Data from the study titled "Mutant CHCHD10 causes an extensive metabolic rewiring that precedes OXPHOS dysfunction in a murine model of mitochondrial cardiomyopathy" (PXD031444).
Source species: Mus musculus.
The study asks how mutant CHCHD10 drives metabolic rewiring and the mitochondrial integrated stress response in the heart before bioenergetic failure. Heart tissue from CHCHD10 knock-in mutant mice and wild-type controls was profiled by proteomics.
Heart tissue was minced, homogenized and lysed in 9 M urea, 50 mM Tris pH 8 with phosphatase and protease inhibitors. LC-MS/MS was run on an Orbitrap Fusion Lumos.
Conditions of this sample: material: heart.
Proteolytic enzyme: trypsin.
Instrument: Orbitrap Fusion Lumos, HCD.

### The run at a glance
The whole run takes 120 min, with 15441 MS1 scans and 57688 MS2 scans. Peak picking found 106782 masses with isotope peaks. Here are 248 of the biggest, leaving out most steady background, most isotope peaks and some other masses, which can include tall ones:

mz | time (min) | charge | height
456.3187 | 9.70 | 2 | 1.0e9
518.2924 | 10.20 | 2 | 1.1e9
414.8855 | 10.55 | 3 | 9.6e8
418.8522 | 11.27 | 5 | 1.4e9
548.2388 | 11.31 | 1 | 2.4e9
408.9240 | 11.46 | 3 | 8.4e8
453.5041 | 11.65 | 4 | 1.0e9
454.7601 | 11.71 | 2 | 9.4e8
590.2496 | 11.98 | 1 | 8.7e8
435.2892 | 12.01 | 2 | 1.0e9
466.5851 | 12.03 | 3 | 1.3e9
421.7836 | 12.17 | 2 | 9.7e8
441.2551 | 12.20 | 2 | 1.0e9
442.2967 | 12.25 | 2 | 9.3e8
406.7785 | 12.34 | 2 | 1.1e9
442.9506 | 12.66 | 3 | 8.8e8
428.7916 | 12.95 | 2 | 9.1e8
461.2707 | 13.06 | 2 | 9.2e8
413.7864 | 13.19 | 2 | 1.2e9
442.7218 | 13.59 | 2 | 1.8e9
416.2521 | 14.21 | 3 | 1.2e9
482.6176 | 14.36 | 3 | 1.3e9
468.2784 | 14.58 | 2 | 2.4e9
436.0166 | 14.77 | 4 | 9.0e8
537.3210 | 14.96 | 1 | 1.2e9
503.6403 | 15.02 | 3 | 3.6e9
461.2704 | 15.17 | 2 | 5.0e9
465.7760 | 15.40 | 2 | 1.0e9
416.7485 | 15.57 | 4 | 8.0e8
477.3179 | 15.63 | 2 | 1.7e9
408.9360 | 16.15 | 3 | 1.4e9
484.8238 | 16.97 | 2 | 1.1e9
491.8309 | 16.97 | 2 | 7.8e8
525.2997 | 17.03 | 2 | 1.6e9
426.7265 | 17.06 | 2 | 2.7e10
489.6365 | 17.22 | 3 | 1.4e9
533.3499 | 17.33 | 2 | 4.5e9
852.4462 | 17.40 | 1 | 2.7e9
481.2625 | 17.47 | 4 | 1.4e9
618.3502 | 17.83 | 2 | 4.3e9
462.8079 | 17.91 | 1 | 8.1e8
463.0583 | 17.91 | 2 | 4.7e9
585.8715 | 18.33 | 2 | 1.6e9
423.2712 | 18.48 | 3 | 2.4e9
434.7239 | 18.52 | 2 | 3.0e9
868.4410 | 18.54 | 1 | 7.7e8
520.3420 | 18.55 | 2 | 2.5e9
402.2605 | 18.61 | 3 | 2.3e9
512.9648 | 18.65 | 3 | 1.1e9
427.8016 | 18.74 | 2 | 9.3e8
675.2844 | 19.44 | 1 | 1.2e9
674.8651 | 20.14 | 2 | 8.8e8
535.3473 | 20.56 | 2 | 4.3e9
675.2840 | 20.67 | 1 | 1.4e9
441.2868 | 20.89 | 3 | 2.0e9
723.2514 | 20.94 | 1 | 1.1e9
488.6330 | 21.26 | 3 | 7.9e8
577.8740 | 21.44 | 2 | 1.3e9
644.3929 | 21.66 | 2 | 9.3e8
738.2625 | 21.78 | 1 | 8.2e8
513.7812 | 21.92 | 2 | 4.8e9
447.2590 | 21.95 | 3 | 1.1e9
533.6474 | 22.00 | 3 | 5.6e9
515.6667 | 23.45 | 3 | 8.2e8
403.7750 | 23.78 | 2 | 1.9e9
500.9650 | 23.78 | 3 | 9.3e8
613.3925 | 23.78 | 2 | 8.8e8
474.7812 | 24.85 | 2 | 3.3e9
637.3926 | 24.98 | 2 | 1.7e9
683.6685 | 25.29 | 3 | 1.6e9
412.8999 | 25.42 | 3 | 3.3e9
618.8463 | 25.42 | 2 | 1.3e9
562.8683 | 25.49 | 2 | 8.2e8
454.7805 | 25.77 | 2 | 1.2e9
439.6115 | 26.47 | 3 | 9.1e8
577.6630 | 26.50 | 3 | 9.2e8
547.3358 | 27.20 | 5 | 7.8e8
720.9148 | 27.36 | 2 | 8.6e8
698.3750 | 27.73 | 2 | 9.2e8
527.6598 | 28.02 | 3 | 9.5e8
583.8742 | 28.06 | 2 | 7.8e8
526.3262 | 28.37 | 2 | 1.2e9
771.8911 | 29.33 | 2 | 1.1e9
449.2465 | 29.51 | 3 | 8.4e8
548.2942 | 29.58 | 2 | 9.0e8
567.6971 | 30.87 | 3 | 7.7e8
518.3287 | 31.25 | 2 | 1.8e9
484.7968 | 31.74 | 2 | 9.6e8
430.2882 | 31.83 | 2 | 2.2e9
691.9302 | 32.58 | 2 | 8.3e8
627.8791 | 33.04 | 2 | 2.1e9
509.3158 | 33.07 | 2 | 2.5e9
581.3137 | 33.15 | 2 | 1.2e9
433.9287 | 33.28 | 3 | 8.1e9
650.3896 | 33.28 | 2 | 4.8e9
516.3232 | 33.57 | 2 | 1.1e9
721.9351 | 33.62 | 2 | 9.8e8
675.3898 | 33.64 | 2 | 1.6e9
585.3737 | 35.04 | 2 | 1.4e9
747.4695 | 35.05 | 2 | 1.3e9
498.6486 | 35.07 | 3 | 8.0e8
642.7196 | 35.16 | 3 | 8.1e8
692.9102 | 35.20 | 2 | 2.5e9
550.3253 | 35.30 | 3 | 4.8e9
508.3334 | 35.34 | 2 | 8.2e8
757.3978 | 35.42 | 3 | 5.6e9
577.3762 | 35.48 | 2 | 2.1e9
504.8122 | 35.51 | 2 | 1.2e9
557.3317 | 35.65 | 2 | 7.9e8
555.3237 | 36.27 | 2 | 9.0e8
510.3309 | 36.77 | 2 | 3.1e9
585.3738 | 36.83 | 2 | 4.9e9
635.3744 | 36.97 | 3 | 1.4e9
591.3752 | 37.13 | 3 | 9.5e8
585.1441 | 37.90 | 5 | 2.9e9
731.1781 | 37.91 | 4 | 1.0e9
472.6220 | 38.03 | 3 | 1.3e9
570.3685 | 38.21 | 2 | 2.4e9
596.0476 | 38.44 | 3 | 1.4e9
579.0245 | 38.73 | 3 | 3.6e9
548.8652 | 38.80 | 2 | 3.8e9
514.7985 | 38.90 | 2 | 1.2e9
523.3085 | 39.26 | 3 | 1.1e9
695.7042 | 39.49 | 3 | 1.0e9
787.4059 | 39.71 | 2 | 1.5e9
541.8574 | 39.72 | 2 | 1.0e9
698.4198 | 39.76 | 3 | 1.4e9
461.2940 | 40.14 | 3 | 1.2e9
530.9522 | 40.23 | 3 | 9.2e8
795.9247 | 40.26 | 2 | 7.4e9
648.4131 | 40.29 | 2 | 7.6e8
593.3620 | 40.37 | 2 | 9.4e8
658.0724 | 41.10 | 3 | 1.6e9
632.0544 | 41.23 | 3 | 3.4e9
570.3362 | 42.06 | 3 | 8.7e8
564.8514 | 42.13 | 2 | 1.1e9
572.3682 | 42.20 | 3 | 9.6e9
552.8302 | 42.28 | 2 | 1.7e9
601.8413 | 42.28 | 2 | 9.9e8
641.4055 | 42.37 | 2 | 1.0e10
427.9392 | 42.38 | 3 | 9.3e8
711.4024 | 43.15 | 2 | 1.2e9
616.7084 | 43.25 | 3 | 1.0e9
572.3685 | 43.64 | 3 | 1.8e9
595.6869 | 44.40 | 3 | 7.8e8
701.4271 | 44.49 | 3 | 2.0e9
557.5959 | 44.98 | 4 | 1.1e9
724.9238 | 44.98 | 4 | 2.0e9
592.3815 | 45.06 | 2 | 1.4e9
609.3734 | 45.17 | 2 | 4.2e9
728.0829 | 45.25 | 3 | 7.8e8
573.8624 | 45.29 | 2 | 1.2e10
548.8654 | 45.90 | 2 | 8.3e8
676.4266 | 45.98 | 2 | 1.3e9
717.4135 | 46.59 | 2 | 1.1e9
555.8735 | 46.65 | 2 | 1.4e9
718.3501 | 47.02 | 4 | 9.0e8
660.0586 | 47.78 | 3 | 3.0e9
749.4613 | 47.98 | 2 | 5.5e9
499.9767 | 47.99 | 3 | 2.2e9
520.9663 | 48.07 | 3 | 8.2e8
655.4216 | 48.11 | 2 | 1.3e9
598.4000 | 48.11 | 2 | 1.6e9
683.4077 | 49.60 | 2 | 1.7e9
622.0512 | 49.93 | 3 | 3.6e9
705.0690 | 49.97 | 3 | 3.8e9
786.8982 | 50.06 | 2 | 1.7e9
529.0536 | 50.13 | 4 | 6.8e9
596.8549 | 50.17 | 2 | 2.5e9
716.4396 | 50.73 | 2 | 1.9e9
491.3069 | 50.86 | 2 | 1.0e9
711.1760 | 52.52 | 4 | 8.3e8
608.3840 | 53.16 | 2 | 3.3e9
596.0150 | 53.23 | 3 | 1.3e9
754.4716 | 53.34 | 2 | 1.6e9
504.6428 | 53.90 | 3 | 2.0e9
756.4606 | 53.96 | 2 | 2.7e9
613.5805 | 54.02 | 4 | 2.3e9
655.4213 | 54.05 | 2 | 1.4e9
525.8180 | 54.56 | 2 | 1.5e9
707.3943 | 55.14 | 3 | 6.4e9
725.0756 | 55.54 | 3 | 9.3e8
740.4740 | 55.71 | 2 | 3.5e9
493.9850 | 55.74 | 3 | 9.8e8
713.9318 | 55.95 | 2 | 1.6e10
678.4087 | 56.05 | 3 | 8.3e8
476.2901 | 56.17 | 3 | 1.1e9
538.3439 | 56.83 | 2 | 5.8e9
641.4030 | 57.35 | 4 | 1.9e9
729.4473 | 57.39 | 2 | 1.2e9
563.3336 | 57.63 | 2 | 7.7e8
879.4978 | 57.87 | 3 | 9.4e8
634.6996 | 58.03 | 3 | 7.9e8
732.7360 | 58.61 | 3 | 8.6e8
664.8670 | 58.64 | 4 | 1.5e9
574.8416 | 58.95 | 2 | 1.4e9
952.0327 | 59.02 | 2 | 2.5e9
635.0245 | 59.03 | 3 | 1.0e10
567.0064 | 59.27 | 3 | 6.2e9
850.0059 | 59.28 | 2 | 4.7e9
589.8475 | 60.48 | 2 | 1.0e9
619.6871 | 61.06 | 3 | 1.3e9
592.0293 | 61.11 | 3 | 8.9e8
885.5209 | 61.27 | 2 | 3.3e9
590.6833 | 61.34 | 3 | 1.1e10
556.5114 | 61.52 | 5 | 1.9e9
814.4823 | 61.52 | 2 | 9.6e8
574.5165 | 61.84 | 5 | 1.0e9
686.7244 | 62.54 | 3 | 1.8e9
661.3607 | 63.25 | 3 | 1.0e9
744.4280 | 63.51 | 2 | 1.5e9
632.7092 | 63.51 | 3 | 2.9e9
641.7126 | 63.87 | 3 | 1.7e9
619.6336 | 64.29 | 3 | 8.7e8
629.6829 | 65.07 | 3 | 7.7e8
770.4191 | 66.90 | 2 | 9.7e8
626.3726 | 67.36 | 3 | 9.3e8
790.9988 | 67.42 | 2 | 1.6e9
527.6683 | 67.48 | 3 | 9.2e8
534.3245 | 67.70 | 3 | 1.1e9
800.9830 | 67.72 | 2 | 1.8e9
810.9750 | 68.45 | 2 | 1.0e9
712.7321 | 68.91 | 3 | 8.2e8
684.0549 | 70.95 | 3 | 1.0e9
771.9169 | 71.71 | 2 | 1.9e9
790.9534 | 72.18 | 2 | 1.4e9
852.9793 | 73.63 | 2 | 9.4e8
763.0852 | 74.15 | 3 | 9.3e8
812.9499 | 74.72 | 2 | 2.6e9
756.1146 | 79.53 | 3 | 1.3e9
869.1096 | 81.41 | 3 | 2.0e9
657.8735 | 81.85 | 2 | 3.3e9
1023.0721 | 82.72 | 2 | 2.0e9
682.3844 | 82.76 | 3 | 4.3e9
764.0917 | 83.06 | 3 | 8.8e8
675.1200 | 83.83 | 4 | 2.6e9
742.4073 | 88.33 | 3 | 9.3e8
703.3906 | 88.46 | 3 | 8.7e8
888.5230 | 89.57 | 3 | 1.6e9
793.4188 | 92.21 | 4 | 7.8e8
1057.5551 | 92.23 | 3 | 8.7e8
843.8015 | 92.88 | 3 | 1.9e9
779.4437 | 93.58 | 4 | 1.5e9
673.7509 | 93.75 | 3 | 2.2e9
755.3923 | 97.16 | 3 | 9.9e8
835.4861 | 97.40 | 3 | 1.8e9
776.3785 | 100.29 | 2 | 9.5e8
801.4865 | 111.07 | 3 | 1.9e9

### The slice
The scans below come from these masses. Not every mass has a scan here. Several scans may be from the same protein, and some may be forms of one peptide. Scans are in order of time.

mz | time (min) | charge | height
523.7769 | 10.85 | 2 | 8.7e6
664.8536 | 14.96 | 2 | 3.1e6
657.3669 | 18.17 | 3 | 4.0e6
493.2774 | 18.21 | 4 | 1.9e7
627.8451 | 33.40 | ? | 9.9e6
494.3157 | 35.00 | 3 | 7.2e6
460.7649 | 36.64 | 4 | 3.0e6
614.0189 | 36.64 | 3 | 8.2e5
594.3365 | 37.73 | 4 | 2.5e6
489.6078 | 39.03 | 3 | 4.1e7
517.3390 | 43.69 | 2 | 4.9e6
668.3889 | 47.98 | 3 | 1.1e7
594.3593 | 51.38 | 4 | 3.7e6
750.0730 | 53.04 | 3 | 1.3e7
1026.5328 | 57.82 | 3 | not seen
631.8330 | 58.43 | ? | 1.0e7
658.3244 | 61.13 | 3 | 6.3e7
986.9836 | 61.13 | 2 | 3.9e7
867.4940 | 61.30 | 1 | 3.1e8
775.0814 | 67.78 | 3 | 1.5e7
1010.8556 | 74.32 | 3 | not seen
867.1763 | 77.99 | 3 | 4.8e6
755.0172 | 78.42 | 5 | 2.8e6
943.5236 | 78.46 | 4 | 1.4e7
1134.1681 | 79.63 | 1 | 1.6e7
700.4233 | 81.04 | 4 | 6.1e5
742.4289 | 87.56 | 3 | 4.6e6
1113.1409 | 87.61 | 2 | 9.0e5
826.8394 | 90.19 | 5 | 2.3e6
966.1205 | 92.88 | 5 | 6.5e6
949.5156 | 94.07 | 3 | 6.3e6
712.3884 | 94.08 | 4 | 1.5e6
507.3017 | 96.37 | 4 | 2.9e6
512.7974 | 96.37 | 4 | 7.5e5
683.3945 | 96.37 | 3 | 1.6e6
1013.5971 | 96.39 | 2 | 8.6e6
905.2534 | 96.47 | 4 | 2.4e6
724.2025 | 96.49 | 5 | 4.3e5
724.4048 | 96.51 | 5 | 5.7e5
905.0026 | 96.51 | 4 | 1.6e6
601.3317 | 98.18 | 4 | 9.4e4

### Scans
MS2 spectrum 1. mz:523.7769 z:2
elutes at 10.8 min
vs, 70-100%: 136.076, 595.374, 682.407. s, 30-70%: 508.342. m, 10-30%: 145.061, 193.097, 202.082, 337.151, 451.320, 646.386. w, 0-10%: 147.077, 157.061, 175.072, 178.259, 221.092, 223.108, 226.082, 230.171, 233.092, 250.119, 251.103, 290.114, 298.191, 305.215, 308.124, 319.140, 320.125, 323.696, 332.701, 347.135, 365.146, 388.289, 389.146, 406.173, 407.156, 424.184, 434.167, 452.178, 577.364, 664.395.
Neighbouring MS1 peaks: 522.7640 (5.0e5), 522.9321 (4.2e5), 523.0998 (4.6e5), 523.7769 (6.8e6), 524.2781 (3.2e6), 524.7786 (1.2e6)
Fragment annotation: 136.076 -> immonium Y, 682.407 -> y4, 595.374 -> y3, 508.342 -> y2, 337.151 -> a4, 202.082 -> b3, 193.097 -> int GY-28, 451.320 -> y1, 145.061 -> b2, 664.395 -> y4-18, 251.103 -> int YS, 365.146 -> b4, 221.092 -> int GY, 223.108 -> int YS-28, 308.124 -> int GYS, 305.215 -> cleaved tag, 577.364 -> y3-18, 157.061 -> int SS-18, 424.184 -> a5, 332.701 -> y4-18^2, 233.092 -> int YS-18, 452.178 -> b5, 347.135 -> b4-18, 147.077 -> int SS-28, 290.114 -> int GYS-18, 175.072 -> int SS, 434.167 -> b5-18
Sequences that fit: {"SGGYSSGK[+304.2071]": "99%"}
Source protein: Protein disulfide-isomerase A6 (Pdia6, Q922R8)

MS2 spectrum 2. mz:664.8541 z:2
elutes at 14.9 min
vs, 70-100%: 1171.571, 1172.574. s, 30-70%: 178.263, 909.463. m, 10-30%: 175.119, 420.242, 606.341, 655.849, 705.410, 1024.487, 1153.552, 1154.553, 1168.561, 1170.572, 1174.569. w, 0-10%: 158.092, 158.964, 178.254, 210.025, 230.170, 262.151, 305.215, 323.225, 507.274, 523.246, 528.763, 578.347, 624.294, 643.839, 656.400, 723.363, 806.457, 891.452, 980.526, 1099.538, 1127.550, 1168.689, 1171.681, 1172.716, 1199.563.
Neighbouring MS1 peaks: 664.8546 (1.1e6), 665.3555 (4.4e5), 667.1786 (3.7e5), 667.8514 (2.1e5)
Fragment annotation: 909.463 -> y9, 606.341 -> b3, 655.849 -> parent-18^2, 420.242 -> b1, 175.119 -> y1, 705.410 -> b4, 507.274 -> b2, 723.363 -> y7, 262.151 -> y2, 806.457 -> b5, 624.294 -> y6, 578.347 -> a3, 891.452 -> y9-18, 523.246 -> y5, 980.526 -> b7, 158.092 -> y1-17, 305.215 -> cleaved tag
Sequences that fit: {"[+304.2071]-DSVVTSSSSR": "99%"}
Source protein: Nidogen-2 (Nid2, O88322)

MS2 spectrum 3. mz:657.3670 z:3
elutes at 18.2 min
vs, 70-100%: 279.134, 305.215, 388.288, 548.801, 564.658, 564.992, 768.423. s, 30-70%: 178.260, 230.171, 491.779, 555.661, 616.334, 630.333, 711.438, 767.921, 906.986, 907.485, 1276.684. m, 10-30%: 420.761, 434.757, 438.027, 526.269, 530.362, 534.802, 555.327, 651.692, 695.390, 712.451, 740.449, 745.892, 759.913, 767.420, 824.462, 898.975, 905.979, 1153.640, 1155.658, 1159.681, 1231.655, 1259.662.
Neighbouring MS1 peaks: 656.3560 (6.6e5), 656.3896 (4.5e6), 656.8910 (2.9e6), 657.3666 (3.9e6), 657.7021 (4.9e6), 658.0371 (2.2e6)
Fragment annotation: 305.215 -> cleaved tag, 548.801 -> b7^2, 279.134 -> y2, 630.333 -> b8^2, 491.779 -> b6^2, 711.438 -> y3, 434.757 -> b5^2, 740.449 -> b4, 1231.655 -> a8, 712.451 -> a4, 1259.662 -> b8, 651.692 -> parent-17^3, 824.462 -> int NNYK[+304.2071]
Sequences that fit: {"[+304.2071]-R[+28.0313]GGHQNNYK[+304.2071]PY": "85%"}
Source protein: Heterogeneous nuclear ribonucleoprotein A/B (Hnrnpab, Q99020)

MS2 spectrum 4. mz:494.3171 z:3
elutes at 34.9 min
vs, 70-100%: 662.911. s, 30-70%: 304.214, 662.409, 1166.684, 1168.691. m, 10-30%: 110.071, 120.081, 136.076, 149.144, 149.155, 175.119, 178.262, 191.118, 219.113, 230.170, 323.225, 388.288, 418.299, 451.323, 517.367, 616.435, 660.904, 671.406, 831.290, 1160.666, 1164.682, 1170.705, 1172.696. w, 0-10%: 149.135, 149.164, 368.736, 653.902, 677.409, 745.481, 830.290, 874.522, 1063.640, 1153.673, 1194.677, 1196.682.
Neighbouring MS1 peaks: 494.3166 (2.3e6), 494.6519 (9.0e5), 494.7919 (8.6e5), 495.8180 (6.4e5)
Fragment annotation: 304.214 -> y2^2, 175.119 -> y1, 418.299 -> b1, 517.367 -> b2, 616.435 -> b3, 745.481 -> b4, 874.522 -> b5, 368.736 -> y3^2, 1063.640 -> y6
Sequences that fit: {"[+304.2071]-LVVEEK[+304.2071]R": "99%"}
Source protein: Properdin (Cfp, P11680)

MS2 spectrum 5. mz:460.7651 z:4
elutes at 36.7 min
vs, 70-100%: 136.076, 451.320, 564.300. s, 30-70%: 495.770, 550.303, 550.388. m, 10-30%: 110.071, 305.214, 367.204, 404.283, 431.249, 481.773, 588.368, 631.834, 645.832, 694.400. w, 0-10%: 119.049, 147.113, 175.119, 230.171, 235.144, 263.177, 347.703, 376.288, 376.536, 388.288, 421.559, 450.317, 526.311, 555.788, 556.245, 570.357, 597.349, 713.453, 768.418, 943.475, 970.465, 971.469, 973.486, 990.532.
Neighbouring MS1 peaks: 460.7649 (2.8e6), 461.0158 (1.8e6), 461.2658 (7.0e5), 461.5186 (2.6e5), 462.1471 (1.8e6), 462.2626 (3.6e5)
Fragment annotation: 136.076 -> immonium Y, 564.300 -> b6^2, 451.320 -> y1, 495.770 -> b5^2, 550.388 -> y2, 110.071 -> immonium H, 404.283 -> b1, 431.249 -> b4^2, 645.832 -> b7^2, 305.214 -> cleaved tag, 713.453 -> y3, 376.536 -> b6^3, 376.288 -> a1, 990.532 -> b5, 555.788 -> b6-17^2
Sequences that fit: {"[+304.2071]-VWRDEHYVK[+304.2071]": "99%"}
Source protein: Transferrin receptor protein 1 (Tfrc, Q62351)

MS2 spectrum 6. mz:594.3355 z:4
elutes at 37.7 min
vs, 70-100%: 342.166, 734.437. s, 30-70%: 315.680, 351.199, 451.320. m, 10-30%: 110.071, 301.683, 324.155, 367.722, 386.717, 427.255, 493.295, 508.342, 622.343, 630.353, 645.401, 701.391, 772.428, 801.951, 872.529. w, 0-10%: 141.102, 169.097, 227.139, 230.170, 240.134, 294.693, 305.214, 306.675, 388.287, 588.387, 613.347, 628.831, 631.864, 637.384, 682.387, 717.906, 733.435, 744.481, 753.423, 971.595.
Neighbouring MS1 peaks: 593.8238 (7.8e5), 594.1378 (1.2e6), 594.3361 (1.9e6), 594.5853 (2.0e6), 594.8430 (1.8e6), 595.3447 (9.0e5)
Fragment annotation: 315.680 -> b3^2, 351.199 -> b4^2, 451.320 -> y1, 386.717 -> b5^2, 645.401 -> y3, 493.295 -> b2, 872.529 -> y6, 772.428 -> b5, 110.071 -> immonium H, 801.951 -> y14^2, 701.391 -> b4, 630.353 -> b3, 169.097 -> int AP, 305.214 -> cleaved tag, 306.675 -> b3-18^2, 240.134 -> int AAP, 717.906 -> y12^2, 141.102 -> int AP-28, 682.387 -> y11^2, 753.423 -> y13^2, 294.693 -> y2^2, 971.595 -> y7, 631.864 -> y10^2, 628.831 -> b11^2
Sequences that fit: {"[+304.2071]-TSHAAPAATSGFVGAVGHK[+304.2071]": "99%"}
Source protein: Peroxisomal multifunctional enzyme type 2 (Hsd17b4, P51660)

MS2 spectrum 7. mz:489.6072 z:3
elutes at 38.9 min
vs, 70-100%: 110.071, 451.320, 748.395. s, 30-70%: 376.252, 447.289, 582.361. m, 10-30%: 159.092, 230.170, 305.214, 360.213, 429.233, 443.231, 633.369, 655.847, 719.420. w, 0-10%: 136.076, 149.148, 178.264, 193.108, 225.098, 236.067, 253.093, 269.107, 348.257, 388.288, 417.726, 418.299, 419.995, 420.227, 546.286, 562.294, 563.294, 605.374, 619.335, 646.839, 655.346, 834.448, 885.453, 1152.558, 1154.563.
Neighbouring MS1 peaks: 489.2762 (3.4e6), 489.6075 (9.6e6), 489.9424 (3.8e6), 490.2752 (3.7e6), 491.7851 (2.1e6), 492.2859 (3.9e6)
Fragment annotation: 748.395 -> b4, 110.071 -> immonium H, 451.320 -> y1, 582.361 -> y2, 447.289 -> b2, 376.252 -> b1, 443.231 -> b5^2, 360.213 -> y3^2, 159.092 -> immonium W, 305.214 -> cleaved tag, 719.420 -> y3, 633.369 -> b3, 253.093 -> int DH, 225.098 -> int DH-28, 834.448 -> y4, 269.107 -> int HM, 605.374 -> a3, 885.453 -> b5, 348.257 -> a1, 546.286 -> y6^2, 417.726 -> y4^2
Sequences that fit: {"[+304.2071]-AAWDHMK[+304.2071]": "99%"}
Source protein: Peroxisomal multifunctional enzyme type 2 (Hsd17b4, P51660)

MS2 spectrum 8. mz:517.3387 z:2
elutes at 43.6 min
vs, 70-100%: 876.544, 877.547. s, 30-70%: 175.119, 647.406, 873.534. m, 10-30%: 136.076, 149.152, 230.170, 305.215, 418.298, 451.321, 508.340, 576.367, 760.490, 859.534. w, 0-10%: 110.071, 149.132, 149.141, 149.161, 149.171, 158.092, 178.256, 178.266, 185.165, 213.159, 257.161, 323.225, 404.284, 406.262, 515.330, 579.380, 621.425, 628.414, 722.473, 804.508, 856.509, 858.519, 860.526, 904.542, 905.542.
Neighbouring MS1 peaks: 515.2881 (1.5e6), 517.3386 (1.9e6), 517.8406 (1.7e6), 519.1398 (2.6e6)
Fragment annotation: 175.119 -> y1, 647.406 -> b4, 760.490 -> b5, 305.215 -> cleaved tag, 576.367 -> b3, 406.262 -> b1, 257.161 -> y2-17, 158.092 -> y1-17, 515.330 -> y5, 628.414 -> y6
Sequences that fit: {"[+304.2071]-TLGAIVR": "99%"}
Source protein: Peroxisomal multifunctional enzyme type 2 (Hsd17b4, P51660)

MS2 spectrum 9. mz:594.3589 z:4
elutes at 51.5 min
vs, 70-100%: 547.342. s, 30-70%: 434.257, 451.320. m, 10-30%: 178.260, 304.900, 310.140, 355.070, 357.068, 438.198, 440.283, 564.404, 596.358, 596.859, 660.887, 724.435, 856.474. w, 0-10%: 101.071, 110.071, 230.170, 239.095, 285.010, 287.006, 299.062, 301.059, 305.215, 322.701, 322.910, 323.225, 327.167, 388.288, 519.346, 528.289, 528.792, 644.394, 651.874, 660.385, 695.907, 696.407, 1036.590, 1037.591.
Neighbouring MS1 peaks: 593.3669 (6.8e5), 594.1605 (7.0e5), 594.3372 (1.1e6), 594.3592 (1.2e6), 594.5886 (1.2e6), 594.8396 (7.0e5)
Fragment annotation: none made
Sequences that fit: no peptide assigned

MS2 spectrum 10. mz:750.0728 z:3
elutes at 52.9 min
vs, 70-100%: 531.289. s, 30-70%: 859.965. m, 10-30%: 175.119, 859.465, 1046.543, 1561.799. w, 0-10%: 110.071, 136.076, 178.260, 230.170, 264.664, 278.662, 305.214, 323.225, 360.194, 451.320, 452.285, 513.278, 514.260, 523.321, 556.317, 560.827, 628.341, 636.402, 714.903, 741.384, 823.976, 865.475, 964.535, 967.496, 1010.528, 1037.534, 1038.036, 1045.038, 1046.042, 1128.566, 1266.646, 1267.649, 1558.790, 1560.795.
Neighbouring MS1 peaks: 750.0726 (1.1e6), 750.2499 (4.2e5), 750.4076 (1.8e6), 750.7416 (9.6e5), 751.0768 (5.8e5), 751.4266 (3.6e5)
Fragment annotation: 531.289 -> y5, 859.965 -> b14^2 isotope, 859.465 -> b14^2, 175.119 -> y1, 1128.566 -> y12, 514.260 -> y5-17, 513.278 -> y5-18, 865.475 -> b5, 523.321 -> b2, 560.827 -> b7^2, 305.214 -> cleaved tag, 452.285 -> b1, 636.402 -> b3, 1267.649 -> y13-17, 964.535 -> b6, 1266.646 -> y13-18
Sequences that fit: {"[+304.2071]-FALDNVRPATVGGDPSTAR": "90%"}
Source protein: Nidogen-2 (Nid2, O88322)

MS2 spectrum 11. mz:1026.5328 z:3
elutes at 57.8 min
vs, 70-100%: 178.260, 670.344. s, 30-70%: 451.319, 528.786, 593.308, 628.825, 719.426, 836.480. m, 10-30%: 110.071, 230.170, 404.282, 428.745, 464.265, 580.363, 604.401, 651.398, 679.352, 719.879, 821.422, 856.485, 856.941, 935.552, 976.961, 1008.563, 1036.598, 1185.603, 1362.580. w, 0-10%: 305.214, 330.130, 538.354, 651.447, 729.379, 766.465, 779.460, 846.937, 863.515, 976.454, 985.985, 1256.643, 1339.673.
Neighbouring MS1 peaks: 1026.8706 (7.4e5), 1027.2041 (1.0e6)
Fragment annotation: 670.344 -> b10-18^2, 593.308 -> b8^2, 628.825 -> b9^2, 528.786 -> b7^2, 836.480 -> y5, 719.426 -> b4, 451.319 -> y1, 428.745 -> b5^2, 464.265 -> b6^2, 1185.603 -> b8, 580.363 -> y2, 856.485 -> b5, 651.398 -> y3, 719.879 -> b11-18^2, 821.422 -> b13^2, 679.352 -> b10^2, 856.941 -> b14^2, 110.071 -> immonium H, 1036.598 -> y7, 404.282 -> b1, 604.401 -> b3, 935.552 -> y6, 305.214 -> cleaved tag, 1339.673 -> b10-18, 985.985 -> b16^2, 779.460 -> y4, 1256.643 -> b9, 330.130 -> int AEE
Sequences that fit: {"[+304.2071]-VTVDHAEEATVGQAEEATVGQAEK[+304.2071]": "99%"}
Source protein: A-kinase anchor protein 5 (Akap5, D3YVF0)

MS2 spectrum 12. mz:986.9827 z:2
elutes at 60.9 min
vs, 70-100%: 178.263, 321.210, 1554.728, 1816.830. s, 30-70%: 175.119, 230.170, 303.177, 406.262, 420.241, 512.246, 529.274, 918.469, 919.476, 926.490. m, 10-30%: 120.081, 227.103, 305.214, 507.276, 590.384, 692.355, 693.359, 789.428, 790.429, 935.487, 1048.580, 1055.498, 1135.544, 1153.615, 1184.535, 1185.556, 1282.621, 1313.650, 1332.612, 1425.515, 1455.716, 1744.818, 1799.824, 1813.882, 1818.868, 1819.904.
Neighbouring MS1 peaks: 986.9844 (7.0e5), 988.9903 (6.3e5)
Fragment annotation: 303.177 -> y2, 919.476 -> y7 isotope, 918.469 -> y7, 529.274 -> y4, 175.119 -> y1, 512.246 -> y4-17, 420.241 -> b1, 789.428 -> y6, 1184.535 -> b8, 1055.498 -> b7, 305.214 -> cleaved tag, 692.355 -> b4, 120.081 -> immonium F, 507.276 -> b2
Sequences that fit: {"[+304.2071]-DSGQFTDEFLPEQR": "99%"}
Source protein: Nidogen-2 (Nid2, O88322)

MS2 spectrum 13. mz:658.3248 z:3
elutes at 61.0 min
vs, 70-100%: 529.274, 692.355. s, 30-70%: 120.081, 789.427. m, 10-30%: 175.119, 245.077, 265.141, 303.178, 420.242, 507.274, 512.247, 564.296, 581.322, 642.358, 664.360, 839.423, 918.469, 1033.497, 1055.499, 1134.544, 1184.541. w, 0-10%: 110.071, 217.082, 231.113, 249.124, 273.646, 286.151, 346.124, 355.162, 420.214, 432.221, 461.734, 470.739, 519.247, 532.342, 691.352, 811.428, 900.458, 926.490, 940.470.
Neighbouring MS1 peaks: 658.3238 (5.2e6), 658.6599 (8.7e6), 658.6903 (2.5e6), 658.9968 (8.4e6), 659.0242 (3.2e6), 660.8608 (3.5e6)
The same neutral mass as scan 12, at another charge and at about the same time. Recurring here: scan 12's b4, b7, b8, y1, y2, y4, y6 and y7.
Fragment annotation: 692.355 -> b4, 529.274 -> y4, 120.081 -> immonium F, 789.427 -> y6, 642.358 -> y5, 303.178 -> y2, 1033.497 -> y8, 839.423 -> b5, 564.296 -> b3, 918.469 -> y7, 512.247 -> y4-17, 664.360 -> a4, 1184.541 -> b8, 1134.544 -> y9, 245.077 -> int DE, 175.119 -> y1, 507.274 -> b2, 1055.499 -> b7, 420.242 -> b1, 265.141 -> y4^2, 217.082 -> int TD, 231.113 -> int FT-18, 811.428 -> a5, 286.151 -> y2-17, 940.470 -> b6, 900.458 -> y7-18, 346.124 -> int TDE, 249.124 -> int FT, 432.221 -> y3, 355.162 -> int PEQ
Sequences that fit: {"[+304.2071]-DSGQFTDEFLPEQR": "99%"}
Source protein: Nidogen-2 (Nid2, O88322)

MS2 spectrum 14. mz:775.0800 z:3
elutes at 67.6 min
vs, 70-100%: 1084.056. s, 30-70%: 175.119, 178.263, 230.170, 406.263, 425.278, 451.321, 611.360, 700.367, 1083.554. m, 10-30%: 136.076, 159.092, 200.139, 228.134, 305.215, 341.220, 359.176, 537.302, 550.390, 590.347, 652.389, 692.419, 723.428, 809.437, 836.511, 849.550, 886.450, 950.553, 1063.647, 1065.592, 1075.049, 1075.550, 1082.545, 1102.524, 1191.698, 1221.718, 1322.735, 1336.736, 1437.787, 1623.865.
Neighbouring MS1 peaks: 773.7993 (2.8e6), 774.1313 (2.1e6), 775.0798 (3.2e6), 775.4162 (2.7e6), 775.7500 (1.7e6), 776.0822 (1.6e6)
Fragment annotation: 611.360 -> y8^2, 175.119 -> y1, 700.367 -> b3, 425.278 -> y4^2, 406.263 -> b1, 537.302 -> b2, 159.092 -> immonium W, 1102.524 -> b6, 1075.550 -> b13^2 isotope, 849.550 -> y4, 305.215 -> cleaved tag, 1437.787 -> y10, 1221.718 -> y8, 1623.865 -> y11, 886.450 -> b4, 1075.049 -> b13^2, 1336.736 -> y9, 136.076 -> immonium Y
Sequences that fit: {"[+304.2071]-TMYWTDSGLDK[+304.2071]IER": "99%"}
Source protein: Nidogen-2 (Nid2, O88322)

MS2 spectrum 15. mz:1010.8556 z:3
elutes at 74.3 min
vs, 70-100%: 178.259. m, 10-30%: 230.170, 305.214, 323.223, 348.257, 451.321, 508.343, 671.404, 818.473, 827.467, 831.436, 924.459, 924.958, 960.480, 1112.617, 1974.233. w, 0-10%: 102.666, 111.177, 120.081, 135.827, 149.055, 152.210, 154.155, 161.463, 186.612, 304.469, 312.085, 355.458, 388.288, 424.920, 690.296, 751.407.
Fragment annotation: 508.343 -> y2, 924.958 -> b11^2 isotope, 671.404 -> y3, 924.459 -> b11^2, 305.214 -> cleaved tag, 1112.617 -> y6, 818.473 -> y4, 831.436 -> b9^2, 451.321 -> y1, 751.407 -> b8^2, 120.081 -> immonium F
Sequences that fit: {"[+304.2071]-K[+304.2071]YGETANEC[+57.0215]GEAFFFYGK[+304.2071]": "90%"}
Source protein: Nuclear autoantigenic sperm protein (Nasp, Q99MD9)

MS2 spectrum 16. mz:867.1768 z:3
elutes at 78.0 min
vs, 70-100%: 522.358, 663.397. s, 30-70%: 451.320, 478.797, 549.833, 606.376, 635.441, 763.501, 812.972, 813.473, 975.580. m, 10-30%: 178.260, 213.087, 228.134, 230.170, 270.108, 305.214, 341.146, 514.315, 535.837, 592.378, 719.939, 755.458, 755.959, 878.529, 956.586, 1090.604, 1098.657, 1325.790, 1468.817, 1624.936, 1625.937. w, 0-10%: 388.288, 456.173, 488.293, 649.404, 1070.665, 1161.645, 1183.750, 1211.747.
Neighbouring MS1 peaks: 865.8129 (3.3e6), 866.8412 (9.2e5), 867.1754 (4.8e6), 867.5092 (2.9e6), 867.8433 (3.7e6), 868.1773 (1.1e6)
Fragment annotation: 451.320 -> y1, 549.833 -> y7^2, 606.376 -> y8^2, 719.939 -> y10^2, 514.315 -> y6^2, 1098.657 -> y7, 305.214 -> cleaved tag, 1211.747 -> y8
Sequences that fit: {"[+304.2071]-LAAVDATVN[+0.9840]QVLASRYGIK[+304.2071] at M+1": "50%"}
Source protein: Protein disulfide-isomerase A6 (Pdia6, Q922R8), if the peptide is right

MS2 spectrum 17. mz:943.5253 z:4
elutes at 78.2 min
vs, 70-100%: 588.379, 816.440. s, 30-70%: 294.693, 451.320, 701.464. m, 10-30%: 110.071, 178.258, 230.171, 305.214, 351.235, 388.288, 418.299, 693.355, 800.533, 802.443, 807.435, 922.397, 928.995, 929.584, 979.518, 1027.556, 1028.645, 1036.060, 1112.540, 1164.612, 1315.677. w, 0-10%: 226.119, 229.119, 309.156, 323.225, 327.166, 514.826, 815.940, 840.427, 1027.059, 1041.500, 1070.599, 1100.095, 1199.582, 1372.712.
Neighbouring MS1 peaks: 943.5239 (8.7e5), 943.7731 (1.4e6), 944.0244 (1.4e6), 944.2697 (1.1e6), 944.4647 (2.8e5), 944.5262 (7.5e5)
Fragment annotation: 816.440 -> b9^2, 588.379 -> y2, 451.320 -> y1, 701.464 -> y3, 294.693 -> y2^2, 807.435 -> b9-18^2, 693.355 -> b3, 1036.060 -> b13^2, 418.299 -> b1, 305.214 -> cleaved tag, 800.533 -> y4, 1315.677 -> b19^2, 1028.645 -> y6, 979.518 -> b12^2, 928.995 -> b11^2, 1164.612 -> b15^2, 1027.556 -> b13-17^2, 1112.540 -> b7, 110.071 -> immonium H, 351.235 -> y3^2, 1100.095 -> b14^2, 1041.500 -> b6, 226.119 -> int PQ, 327.166 -> int PQT, 229.119 -> int VE, 840.427 -> b4, 1027.059 -> b13-18^2, 1070.599 -> y17^2, 514.826 -> y6^2, 309.156 -> int PQT-18
Sequences that fit: {"[+304.2071]-IC[+57.0215]DFSNASK[+304.2071]PQTIQESTGGIVEVLHK[+304.2071]": "99%"}
Source protein: Peroxisomal multifunctional enzyme type 2 (Hsd17b4, P51660)

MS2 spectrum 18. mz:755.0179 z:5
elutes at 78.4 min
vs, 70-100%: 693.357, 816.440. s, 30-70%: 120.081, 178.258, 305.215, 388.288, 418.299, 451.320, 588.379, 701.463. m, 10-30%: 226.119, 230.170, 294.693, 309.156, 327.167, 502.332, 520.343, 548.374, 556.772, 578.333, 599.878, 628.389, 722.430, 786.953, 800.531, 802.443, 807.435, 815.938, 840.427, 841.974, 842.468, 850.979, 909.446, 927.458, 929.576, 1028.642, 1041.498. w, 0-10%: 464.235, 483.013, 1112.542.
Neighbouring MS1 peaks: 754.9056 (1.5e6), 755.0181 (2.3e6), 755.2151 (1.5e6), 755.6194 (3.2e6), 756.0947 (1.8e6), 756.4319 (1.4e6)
The same neutral mass as scan 17, at another charge and at about the same time. The peaks in common include that scan's b7, b9^2, y1, y2, y2^2, y3, y4 and y6.
Fragment annotation: 816.440 -> b9^2, 693.357 -> b3, 451.320 -> y1, 588.379 -> y2, 120.081 -> immonium F, 701.463 -> y3, 305.215 -> cleaved tag, 418.299 -> b1, 309.156 -> int PQT-18, 226.119 -> int PQ, 807.435 -> b9-18^2, 327.167 -> int PQT, 842.468 -> y13-17^2, 502.332 -> int SK[+304.2071]-18, 840.427 -> b4, 628.389 -> y9^2, 722.430 -> y11^2, 800.531 -> y4, 786.953 -> y12^2, 929.576 -> y5, 294.693 -> y2^2, 520.343 -> int SK[+304.2071], 927.458 -> b5, 1028.642 -> y6, 841.974 -> y13-18^2, 909.446 -> b5-18, 599.878 -> y8^2, 850.979 -> y13^2, 1041.498 -> b6, 578.333 -> b2, 1112.542 -> b7
Sequences that fit: {"[+304.2071]-IC[+57.0215]DFSNASK[+304.2071]PQTIQESTGGIVEVLHK[+304.2071]": "99%"}
Source protein: Peroxisomal multifunctional enzyme type 2 (Hsd17b4, P51660)

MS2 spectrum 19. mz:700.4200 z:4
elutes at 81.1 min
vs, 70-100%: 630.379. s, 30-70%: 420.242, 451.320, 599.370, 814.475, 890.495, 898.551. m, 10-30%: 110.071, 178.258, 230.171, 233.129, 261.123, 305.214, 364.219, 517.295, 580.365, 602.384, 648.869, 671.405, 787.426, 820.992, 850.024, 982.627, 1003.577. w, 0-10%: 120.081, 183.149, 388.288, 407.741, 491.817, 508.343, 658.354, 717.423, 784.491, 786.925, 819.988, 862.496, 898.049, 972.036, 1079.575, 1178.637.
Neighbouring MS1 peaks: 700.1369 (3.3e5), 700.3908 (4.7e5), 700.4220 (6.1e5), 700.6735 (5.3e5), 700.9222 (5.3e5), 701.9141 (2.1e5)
Fragment annotation: 630.379 -> b3, 898.551 -> y10^2, 420.242 -> b1, 599.370 -> y10^3, 451.320 -> y1, 814.475 -> y4, 890.495 -> b5, 850.024 -> y9^2, 261.123 -> int PY, 517.295 -> b2, 602.384 -> a3, 233.129 -> int PY-28, 1003.577 -> b6, 580.365 -> y2, 982.627 -> int PPLEK[+304.2071]L, 110.071 -> immonium H, 305.214 -> cleaved tag, 862.496 -> a5, 717.423 -> y3, 407.741 -> y4^2
Sequences that fit: {"[+304.2071]-DPIPYLPPLEK[+304.2071]LPHEK[+304.2071]": "99%"}
Source protein: U1 small nuclear ribonucleoprotein 70 kDa (Snrnp70, Q62376)

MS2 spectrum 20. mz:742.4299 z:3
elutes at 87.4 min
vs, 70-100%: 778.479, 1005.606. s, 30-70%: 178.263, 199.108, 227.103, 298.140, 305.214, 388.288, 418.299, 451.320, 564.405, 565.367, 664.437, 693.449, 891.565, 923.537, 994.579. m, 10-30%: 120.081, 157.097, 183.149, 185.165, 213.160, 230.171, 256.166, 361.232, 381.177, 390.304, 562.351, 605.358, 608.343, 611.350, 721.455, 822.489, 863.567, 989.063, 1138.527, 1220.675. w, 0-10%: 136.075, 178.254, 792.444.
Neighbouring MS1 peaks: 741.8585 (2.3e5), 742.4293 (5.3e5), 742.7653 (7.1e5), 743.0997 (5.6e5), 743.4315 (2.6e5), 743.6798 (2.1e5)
Fragment annotation: 778.479 -> b5, 1005.606 -> b7, 564.405 -> y2, 227.103 -> int PE, 418.299 -> b1, 891.565 -> b6, 693.449 -> y3, 565.367 -> b2, 305.214 -> cleaved tag, 664.437 -> b3, 923.537 -> y5, 298.140 -> int PEA, 199.108 -> int PE-28, 994.579 -> y6, 822.489 -> y4, 721.455 -> b4, 120.081 -> immonium F, 157.097 -> int VG, 562.351 -> int EK[+304.2071], 863.567 -> a6, 1220.675 -> y8, 390.304 -> a1, 792.444 -> int TEEK[+304.2071]
Sequences that fit: {"[+304.2071]-IFVGGLNPEATEEK[+304.2071]I": "99%"}
Source protein: Heterogeneous nuclear ribonucleoprotein A/B (Hnrnpab, Q99020)

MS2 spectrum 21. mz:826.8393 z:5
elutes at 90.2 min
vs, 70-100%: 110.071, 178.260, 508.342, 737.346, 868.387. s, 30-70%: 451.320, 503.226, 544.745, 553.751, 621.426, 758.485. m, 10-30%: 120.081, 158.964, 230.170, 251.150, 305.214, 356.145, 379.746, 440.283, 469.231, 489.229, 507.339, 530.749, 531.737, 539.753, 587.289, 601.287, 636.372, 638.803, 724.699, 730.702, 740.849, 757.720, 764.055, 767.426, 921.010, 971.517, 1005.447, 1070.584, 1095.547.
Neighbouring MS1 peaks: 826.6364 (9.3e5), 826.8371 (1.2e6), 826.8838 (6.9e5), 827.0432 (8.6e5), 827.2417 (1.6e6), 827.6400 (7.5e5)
Fragment annotation: none made
Sequences that fit: unidentified

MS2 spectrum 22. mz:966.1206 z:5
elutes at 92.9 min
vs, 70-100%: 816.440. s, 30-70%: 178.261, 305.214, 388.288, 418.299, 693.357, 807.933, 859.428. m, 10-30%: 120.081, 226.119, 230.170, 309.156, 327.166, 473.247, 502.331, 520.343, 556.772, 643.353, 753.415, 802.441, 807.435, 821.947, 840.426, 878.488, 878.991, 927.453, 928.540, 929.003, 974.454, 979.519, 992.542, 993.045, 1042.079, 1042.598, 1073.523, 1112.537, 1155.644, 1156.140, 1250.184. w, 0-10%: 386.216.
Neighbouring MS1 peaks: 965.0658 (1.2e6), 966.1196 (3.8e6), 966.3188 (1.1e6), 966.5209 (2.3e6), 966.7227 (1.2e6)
Fragment annotation: 816.440 -> b9^2, 693.357 -> b3, 859.428 -> y8, 418.299 -> b1, 305.214 -> cleaved tag, 807.933 -> b9-17^2, 327.166 -> int PQT, 226.119 -> int PQ, 120.081 -> immonium F, 807.435 -> b9-18^2, 309.156 -> int PQT-18, 1156.140 -> y19^2 isotope, 878.991 -> y13^2 isotope, 821.947 -> y12^2, 840.426 -> b4, 643.353 -> y6, 1073.523 -> y10, 993.045 -> y15^2 isotope, 753.415 -> y11^2, 1042.079 -> y16^2, 974.454 -> y9, 473.247 -> y4, 520.343 -> int SK[+304.2071], 878.488 -> y13^2, 927.453 -> b5, 1155.644 -> y19^2, 979.519 -> b12^2, 929.003 -> b11^2, 992.542 -> y15^2, 1112.537 -> b7, 502.331 -> int SK[+304.2071]-18, 386.216 -> y3
Sequences that fit: {"[+304.2071]-IC[+57.0215]DFSNASK[+304.2071]PQTIQESTGGIVEVLHK[+304.2071]VDSEGISPNR at M+1": "90%"}
Source protein: Peroxisomal multifunctional enzyme type 2 (Hsd17b4, P51660)

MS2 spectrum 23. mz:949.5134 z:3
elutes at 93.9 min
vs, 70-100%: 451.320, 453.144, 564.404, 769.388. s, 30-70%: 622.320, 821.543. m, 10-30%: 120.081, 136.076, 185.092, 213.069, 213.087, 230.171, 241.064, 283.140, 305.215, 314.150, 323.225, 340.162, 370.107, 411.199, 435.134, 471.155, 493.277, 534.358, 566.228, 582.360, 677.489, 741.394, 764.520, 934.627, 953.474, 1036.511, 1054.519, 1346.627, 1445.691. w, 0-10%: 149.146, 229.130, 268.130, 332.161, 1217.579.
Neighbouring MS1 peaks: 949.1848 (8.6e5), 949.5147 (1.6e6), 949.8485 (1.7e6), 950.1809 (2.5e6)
Fragment annotation: 769.388 -> b4, 564.404 -> y2, 451.320 -> y1, 821.543 -> y5, 622.320 -> b3, 934.627 -> y6, 1346.627 -> b9, 283.140 -> int PGQ, 136.076 -> immonium Y, 120.081 -> immonium F, 677.489 -> y3, 741.394 -> a4, 340.162 -> int GPGQ, 1036.511 -> b7-18, 411.199 -> int PGQQ, 1054.519 -> b7, 764.520 -> y4, 1445.691 -> b10, 493.277 -> b2, 305.215 -> cleaved tag, 953.474 -> b6, 185.092 -> int PS, 314.150 -> int FPS-18, 1217.579 -> b8, 332.161 -> int FPS
Sequences that fit: {"[+304.2071]-GMEFPSTYEVGPGQQLGSILK[+304.2071]": "99%"}
Source protein: Malonyl-CoA-acyl carrier protein transacylase, mitochondrial (Mcat, Q8R3F5)

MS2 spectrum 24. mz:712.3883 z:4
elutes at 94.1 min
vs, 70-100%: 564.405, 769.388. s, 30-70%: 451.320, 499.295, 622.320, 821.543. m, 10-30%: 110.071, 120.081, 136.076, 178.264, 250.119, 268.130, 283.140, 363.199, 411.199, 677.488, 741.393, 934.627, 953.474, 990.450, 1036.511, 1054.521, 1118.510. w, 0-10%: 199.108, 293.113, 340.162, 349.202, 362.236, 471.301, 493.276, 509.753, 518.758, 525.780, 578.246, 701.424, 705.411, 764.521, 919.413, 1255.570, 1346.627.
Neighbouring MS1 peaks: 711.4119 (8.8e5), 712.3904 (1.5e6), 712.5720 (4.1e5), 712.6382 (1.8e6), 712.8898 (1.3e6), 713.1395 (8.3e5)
Same neutral mass as scan 23, in a different charge state and at about the same time. Recurring here: scan 23's b7, b9, y1, y2, y3, y4, y5 and y6.
Fragment annotation: 769.388 -> b4, 564.405 -> y2, 451.320 -> y1, 622.320 -> b3, 821.543 -> y5, 136.076 -> immonium Y, 120.081 -> immonium F, 1036.511 -> b7-18, 283.140 -> int PGQ, 1054.521 -> b7, 741.393 -> a4, 934.627 -> y6, 953.474 -> b6, 677.488 -> y3, 411.199 -> int PGQQ, 362.236 -> b1, 340.162 -> int GPGQ, 578.246 -> int PSTYE, 701.424 -> y11^2, 1346.627 -> b9, 764.521 -> y4, 293.113 -> int YE, 493.276 -> b2
Sequences that fit: {"[+304.2071]-GMEFPSTYEVGPGQQLGSILK[+304.2071]": "99%"}
Source protein: Malonyl-CoA-acyl carrier protein transacylase, mitochondrial (Mcat, Q8R3F5)

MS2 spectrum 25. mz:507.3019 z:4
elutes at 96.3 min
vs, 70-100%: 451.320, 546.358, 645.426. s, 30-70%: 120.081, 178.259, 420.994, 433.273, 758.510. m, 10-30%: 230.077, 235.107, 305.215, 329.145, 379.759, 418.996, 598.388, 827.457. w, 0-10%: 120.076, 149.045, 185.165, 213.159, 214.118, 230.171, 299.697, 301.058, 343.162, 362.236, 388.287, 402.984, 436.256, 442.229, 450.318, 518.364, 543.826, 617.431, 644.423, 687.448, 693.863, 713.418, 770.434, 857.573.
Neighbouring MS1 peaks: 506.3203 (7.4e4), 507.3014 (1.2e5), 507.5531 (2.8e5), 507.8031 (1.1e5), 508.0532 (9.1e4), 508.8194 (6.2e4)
Fragment annotation: 451.320 -> y1, 645.426 -> b4, 546.358 -> b3, 120.081 -> immonium F, 433.273 -> b2, 758.510 -> b5, 827.457 -> y5, 598.388 -> y2, 329.145 -> int VND, 305.215 -> cleaved tag, 230.077 -> int ND, 299.697 -> y2^2, 770.434 -> y4, 185.165 -> int LV-28, 518.364 -> a3, 343.162 -> int NDL, 213.159 -> int LV, 713.418 -> y3, 442.229 -> int IVND, 362.236 -> b1, 214.118 -> int VN, 857.573 -> b6, 617.431 -> a4
Sequences that fit: {"[+304.2071]-GALVIVNDLGGDFK[+304.2071]": "99%"}
Source protein: Peroxisomal multifunctional enzyme type 2 (Hsd17b4, P51660)

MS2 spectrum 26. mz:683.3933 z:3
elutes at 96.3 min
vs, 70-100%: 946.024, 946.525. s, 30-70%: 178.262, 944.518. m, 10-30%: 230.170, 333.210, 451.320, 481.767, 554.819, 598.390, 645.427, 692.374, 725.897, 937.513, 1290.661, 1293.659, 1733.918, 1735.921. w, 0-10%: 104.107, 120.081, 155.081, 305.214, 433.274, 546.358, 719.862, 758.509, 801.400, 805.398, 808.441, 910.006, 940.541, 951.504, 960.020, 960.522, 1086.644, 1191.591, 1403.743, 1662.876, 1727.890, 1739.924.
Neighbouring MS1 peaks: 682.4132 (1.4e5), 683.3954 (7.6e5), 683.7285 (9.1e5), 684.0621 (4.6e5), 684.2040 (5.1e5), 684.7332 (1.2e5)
Compared with scan 25, the neutral mass is about 21.98 Da heavier. Shared peaks include scan 25's b2, b3, b4, b5, y1 and y2.
Fragment annotation: 944.518 -> y6-18, 598.390 -> y2, 645.427 -> b4, 1290.661 -> y9, 481.767 -> y6^2, 451.320 -> y1, 546.358 -> b3, 305.214 -> cleaved tag, 433.274 -> b2, 1086.644 -> b8, 808.441 -> y12^2, 758.509 -> b5, 120.081 -> immonium F, 1403.743 -> y10, 1191.591 -> y8
Sequences that fit: {"[+304.2071]-GALVIVNDLGGDFK[+304.2071] and a sodium ion in place of a proton (+21.982 Da), position not fixed by the fragments": "90%"}
Source protein: Peroxisomal multifunctional enzyme type 2 (Hsd17b4, P51660)

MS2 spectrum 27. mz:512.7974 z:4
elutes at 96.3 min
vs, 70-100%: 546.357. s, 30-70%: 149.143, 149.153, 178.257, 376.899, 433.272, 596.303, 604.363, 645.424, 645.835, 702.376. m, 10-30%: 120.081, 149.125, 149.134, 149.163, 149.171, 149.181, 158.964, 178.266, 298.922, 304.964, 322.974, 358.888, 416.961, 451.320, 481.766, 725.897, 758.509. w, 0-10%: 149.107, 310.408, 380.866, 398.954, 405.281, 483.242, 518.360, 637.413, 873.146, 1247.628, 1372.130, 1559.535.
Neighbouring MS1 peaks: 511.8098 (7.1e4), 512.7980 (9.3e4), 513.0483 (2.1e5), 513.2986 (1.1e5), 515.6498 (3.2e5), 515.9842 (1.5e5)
The same neutral mass as scan 26, at another charge and at about the same time. Shared peaks include that scan's b2, b3, b4, b5, y1 and y6^2.
Fragment annotation: 546.357 -> b3, 702.376 -> y10^2, 645.424 -> b4, 433.272 -> b2, 645.835 -> y9^2, 596.303 -> y8^2, 120.081 -> immonium F, 451.320 -> y1, 481.766 -> y6^2, 758.509 -> b5, 518.360 -> a3, 405.281 -> a2
Sequences that fit: {"[+304.2071]-GALVIVNDLGGDFK[+304.2071] plus a sodium ion in place of a proton (+21.982 Da), site not determined": "90%"}
Source protein: Peroxisomal multifunctional enzyme type 2 (Hsd17b4, P51660)

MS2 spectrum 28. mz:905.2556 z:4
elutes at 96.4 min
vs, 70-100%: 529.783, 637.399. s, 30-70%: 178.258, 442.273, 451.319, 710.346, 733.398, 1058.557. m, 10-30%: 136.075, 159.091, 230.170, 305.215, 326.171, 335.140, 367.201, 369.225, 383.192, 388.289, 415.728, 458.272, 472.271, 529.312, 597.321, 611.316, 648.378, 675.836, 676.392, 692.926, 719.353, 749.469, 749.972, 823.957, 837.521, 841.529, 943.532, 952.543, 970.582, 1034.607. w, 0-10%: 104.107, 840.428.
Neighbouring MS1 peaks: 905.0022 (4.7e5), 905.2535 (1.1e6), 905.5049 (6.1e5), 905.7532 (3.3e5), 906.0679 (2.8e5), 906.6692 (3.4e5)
Fragment annotation: 529.783 -> b7^2, 637.399 -> y2, 710.346 -> b10-18^2, 451.319 -> y1, 733.398 -> b4, 1058.557 -> b7, 442.273 -> b1, 719.353 -> b10^2, 367.201 -> b4^2, 675.836 -> b9^2, 611.316 -> b8^2, 952.543 -> y5, 305.215 -> cleaved tag, 159.091 -> immonium W, 472.271 -> b6^2, 692.926 -> y6^2, 837.521 -> y4, 841.529 -> y9^2, 326.171 -> int PLD, 383.192 -> int GPLD, 943.532 -> b6, 749.972 -> y7^2 isotope, 136.075 -> immonium Y, 415.728 -> b5^2, 648.378 -> a3, 749.469 -> y7^2
Sequences that fit: {"[+304.2071]-HSFGPLDYESLQQELALK[+304.2071]DTVWK[+304.2071] at M+1": "85%"}
Source protein: Isoform 2 of Glutaminase kidney isoform, mitochondrial (Gls, D3Z7P3-2)

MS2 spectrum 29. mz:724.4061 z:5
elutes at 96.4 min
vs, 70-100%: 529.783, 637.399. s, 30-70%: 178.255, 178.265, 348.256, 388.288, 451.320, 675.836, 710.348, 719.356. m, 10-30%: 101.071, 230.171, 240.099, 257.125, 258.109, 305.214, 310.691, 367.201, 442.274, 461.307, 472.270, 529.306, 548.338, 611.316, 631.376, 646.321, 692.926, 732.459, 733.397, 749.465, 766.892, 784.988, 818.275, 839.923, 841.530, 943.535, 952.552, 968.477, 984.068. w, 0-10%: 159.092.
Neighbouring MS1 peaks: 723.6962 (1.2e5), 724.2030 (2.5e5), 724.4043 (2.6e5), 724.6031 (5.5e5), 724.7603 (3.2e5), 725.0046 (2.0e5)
Fragment annotation: 529.783 -> b7^2, 637.399 -> y2, 710.348 -> b10-18^2, 451.320 -> y1, 675.836 -> b9^2, 719.356 -> b10^2, 305.214 -> cleaved tag, 692.926 -> y6^2, 611.316 -> b8^2, 839.923 -> b12^2, 784.988 -> y8^2, 442.274 -> b1, 766.892 -> b11-18^2, 733.397 -> b4, 240.099 -> int QE-18, 548.338 -> int K[+304.2071]D, 310.691 -> y2-17^2, 841.530 -> y9^2, 749.465 -> y7^2, 529.306 -> b2, 101.071 -> immonium Q, 968.477 -> b14^2, 257.125 -> int QQ, 472.270 -> b6^2, 952.552 -> y5, 943.535 -> b6, 732.459 -> int ALK[+304.2071]D, 258.109 -> int QE, 367.201 -> b4^2, 159.092 -> immonium W
Sequences that fit: {"[+304.2071]-HSFGPLDYESLQQELALK[+304.2071]DTVWK[+304.2071] at M+1": "99%"}
Source protein: Isoform 2 of Glutaminase kidney isoform, mitochondrial (Gls, D3Z7P3-2)

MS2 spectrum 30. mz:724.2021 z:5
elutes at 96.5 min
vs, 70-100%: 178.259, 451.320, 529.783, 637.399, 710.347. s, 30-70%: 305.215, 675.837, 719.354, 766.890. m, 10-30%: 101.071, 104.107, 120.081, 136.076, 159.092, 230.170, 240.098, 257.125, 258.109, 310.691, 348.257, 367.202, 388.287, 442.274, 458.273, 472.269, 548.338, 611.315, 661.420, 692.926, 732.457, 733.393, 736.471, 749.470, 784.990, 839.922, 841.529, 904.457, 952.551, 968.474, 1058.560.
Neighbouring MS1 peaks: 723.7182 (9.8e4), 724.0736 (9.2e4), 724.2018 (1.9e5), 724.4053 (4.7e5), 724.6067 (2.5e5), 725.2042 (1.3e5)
Fragment annotation: 710.347 -> b10-18^2, 529.783 -> b7^2, 637.399 -> y2, 451.320 -> y1, 675.837 -> b9^2, 719.354 -> b10^2, 305.215 -> cleaved tag, 766.890 -> b11-18^2, 472.269 -> b6^2, 611.315 -> b8^2, 733.393 -> b4, 839.922 -> b12^2, 367.202 -> b4^2, 442.274 -> b1, 692.926 -> y6^2, 968.474 -> b14^2, 736.471 -> y3, 1058.560 -> b7, 952.551 -> y5, 240.098 -> int QE-18, 258.109 -> int QE, 784.990 -> y8^2, 749.470 -> y7^2, 101.071 -> immonium Q, 310.691 -> y2-17^2, 136.076 -> immonium Y, 548.338 -> int K[+304.2071]D, 841.529 -> y9^2, 257.125 -> int QQ, 732.457 -> int ALK[+304.2071]D, 120.081 -> immonium F, 661.420 -> int LK[+304.2071]D, 159.092 -> immonium W
Sequences that fit: {"[+304.2071]-HSFGPLDYESLQQELALK[+304.2071]DTVWK[+304.2071]": "99%"}
Source protein: Isoform 2 of Glutaminase kidney isoform, mitochondrial (Gls, D3Z7P3-2)

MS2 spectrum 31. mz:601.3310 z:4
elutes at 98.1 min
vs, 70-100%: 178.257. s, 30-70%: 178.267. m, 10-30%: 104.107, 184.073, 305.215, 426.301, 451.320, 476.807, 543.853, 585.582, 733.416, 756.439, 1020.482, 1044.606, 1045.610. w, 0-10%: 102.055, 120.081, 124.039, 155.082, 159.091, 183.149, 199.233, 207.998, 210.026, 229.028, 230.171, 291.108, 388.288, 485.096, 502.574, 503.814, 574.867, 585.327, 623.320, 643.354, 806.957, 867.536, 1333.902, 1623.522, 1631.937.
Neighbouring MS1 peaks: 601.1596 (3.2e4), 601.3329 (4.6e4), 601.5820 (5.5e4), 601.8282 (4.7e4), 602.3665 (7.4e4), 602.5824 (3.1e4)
Fragment annotation: none made
Sequences that fit: no reliable match

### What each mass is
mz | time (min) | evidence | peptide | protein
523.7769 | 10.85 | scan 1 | SGGYSSGK[+304.2071] | Pdia6
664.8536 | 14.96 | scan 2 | [+304.2071]-DSVVTSSSSR | Nid2
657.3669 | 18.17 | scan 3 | [+304.2071]-R[+28.0313]GGHQNNYK[+304.2071]PY | Hnrnpab
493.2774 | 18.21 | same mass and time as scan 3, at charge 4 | [+304.2071]-R[+28.0313]GGHQNNYK[+304.2071]PY | Hnrnpab
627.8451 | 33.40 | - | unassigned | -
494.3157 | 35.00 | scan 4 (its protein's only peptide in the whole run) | [+304.2071]-LVVEEK[+304.2071]R | Cfp (rests on one peptide)
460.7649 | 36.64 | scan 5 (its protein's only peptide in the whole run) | [+304.2071]-VWRDEHYVK[+304.2071] | Tfrc (rests on one peptide)
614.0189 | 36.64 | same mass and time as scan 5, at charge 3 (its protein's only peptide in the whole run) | [+304.2071]-VWRDEHYVK[+304.2071] | Tfrc (rests on one peptide)
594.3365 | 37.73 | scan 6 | [+304.2071]-TSHAAPAATSGFVGAVGHK[+304.2071] | Hsd17b4
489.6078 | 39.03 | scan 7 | [+304.2071]-AAWDHMK[+304.2071] | Hsd17b4
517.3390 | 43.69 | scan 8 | [+304.2071]-TLGAIVR | Hsd17b4
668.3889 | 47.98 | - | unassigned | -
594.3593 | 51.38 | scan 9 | unassigned | -
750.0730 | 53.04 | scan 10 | [+304.2071]-FALDNVRPATVGGDPSTAR | Nid2
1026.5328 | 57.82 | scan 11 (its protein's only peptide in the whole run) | [+304.2071]-VTVDHAEEATVGQAEEATVGQAEK[+304.2071] | Akap5 (rests on one peptide)
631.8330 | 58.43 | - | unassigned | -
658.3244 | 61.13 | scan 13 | [+304.2071]-DSGQFTDEFLPEQR | Nid2
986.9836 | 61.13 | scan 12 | [+304.2071]-DSGQFTDEFLPEQR | Nid2
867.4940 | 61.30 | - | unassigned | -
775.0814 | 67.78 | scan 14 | [+304.2071]-TMYWTDSGLDK[+304.2071]IER | Nid2
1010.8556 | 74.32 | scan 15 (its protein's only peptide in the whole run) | [+304.2071]-K[+304.2071]YGETANEC[+57.0215]GEAFFFYGK[+304.2071] | Nasp (rests on one peptide)
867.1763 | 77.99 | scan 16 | [+304.2071]-LAAVDATVN[+0.9840]QVLASRYGIK[+304.2071] at M+1 (only a guess) | Pdia6, if the peptide is right
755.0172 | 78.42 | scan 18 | [+304.2071]-IC[+57.0215]DFSNASK[+304.2071]PQTIQESTGGIVEVLHK[+304.2071] | Hsd17b4
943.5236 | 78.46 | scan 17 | [+304.2071]-IC[+57.0215]DFSNASK[+304.2071]PQTIQESTGGIVEVLHK[+304.2071] | Hsd17b4
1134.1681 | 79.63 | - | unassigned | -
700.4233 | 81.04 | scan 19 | [+304.2071]-DPIPYLPPLEK[+304.2071]LPHEK[+304.2071] | Snrnp70
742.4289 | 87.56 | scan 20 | [+304.2071]-IFVGGLNPEATEEK[+304.2071]I | Hnrnpab
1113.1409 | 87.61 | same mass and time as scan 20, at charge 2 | [+304.2071]-IFVGGLNPEATEEK[+304.2071]I | Hnrnpab
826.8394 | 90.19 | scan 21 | unassigned | -
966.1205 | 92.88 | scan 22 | [+304.2071]-IC[+57.0215]DFSNASK[+304.2071]PQTIQESTGGIVEVLHK[+304.2071]VDSEGISPNR at M+1 | Hsd17b4
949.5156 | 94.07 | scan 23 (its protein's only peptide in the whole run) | [+304.2071]-GMEFPSTYEVGPGQQLGSILK[+304.2071] | Mcat (rests on one peptide)
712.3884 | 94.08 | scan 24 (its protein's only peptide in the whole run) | [+304.2071]-GMEFPSTYEVGPGQQLGSILK[+304.2071] | Mcat (rests on one peptide)
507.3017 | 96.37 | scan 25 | [+304.2071]-GALVIVNDLGGDFK[+304.2071] | Hsd17b4
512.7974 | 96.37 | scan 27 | [+304.2071]-GALVIVNDLGGDFK[+304.2071] + a sodium ion in place of a proton (+21.982 Da) (site open) | Hsd17b4
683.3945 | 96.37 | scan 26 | [+304.2071]-GALVIVNDLGGDFK[+304.2071] + a sodium ion in place of a proton (+21.982 Da) (site open) | Hsd17b4
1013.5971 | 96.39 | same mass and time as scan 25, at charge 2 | [+304.2071]-GALVIVNDLGGDFK[+304.2071] | Hsd17b4
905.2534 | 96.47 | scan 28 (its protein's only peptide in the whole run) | [+304.2071]-HSFGPLDYESLQQELALK[+304.2071]DTVWK[+304.2071] at M+1 | Gls (rests on one peptide)
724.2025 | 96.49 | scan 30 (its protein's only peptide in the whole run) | [+304.2071]-HSFGPLDYESLQQELALK[+304.2071]DTVWK[+304.2071] | Gls (rests on one peptide)
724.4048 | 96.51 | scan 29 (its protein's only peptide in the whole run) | [+304.2071]-HSFGPLDYESLQQELALK[+304.2071]DTVWK[+304.2071] at M+1 | Gls (rests on one peptide)
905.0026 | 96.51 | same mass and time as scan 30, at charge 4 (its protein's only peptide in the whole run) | [+304.2071]-HSFGPLDYESLQQELALK[+304.2071]DTVWK[+304.2071] | Gls (rests on one peptide)
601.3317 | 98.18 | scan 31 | unassigned | -

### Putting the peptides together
- Scans 2, 10, 12, 13 and 14: 4 peptides of Nidogen-2 (Nid2, O88322). These scans cover residues 275-293, 697-706, 1227-1240 and 1372-1385 of its 1403 residues.
- Scans 3 and 20: 2 peptides of Heterogeneous nuclear ribonucleoprotein A/B (Hnrnpab, Q99020). These scans cover residues 161-175 and 275-285 of its 285 residues.
- Scans 6, 7, 8, 17, 18, 22, 25, 26 and 27: 6 peptides of Peroxisomal multifunctional enzyme type 2 (Hsd17b4, P51660). These scans cover residues 33-46, 133-139, 252-258 and 276-330 of its 735 residues.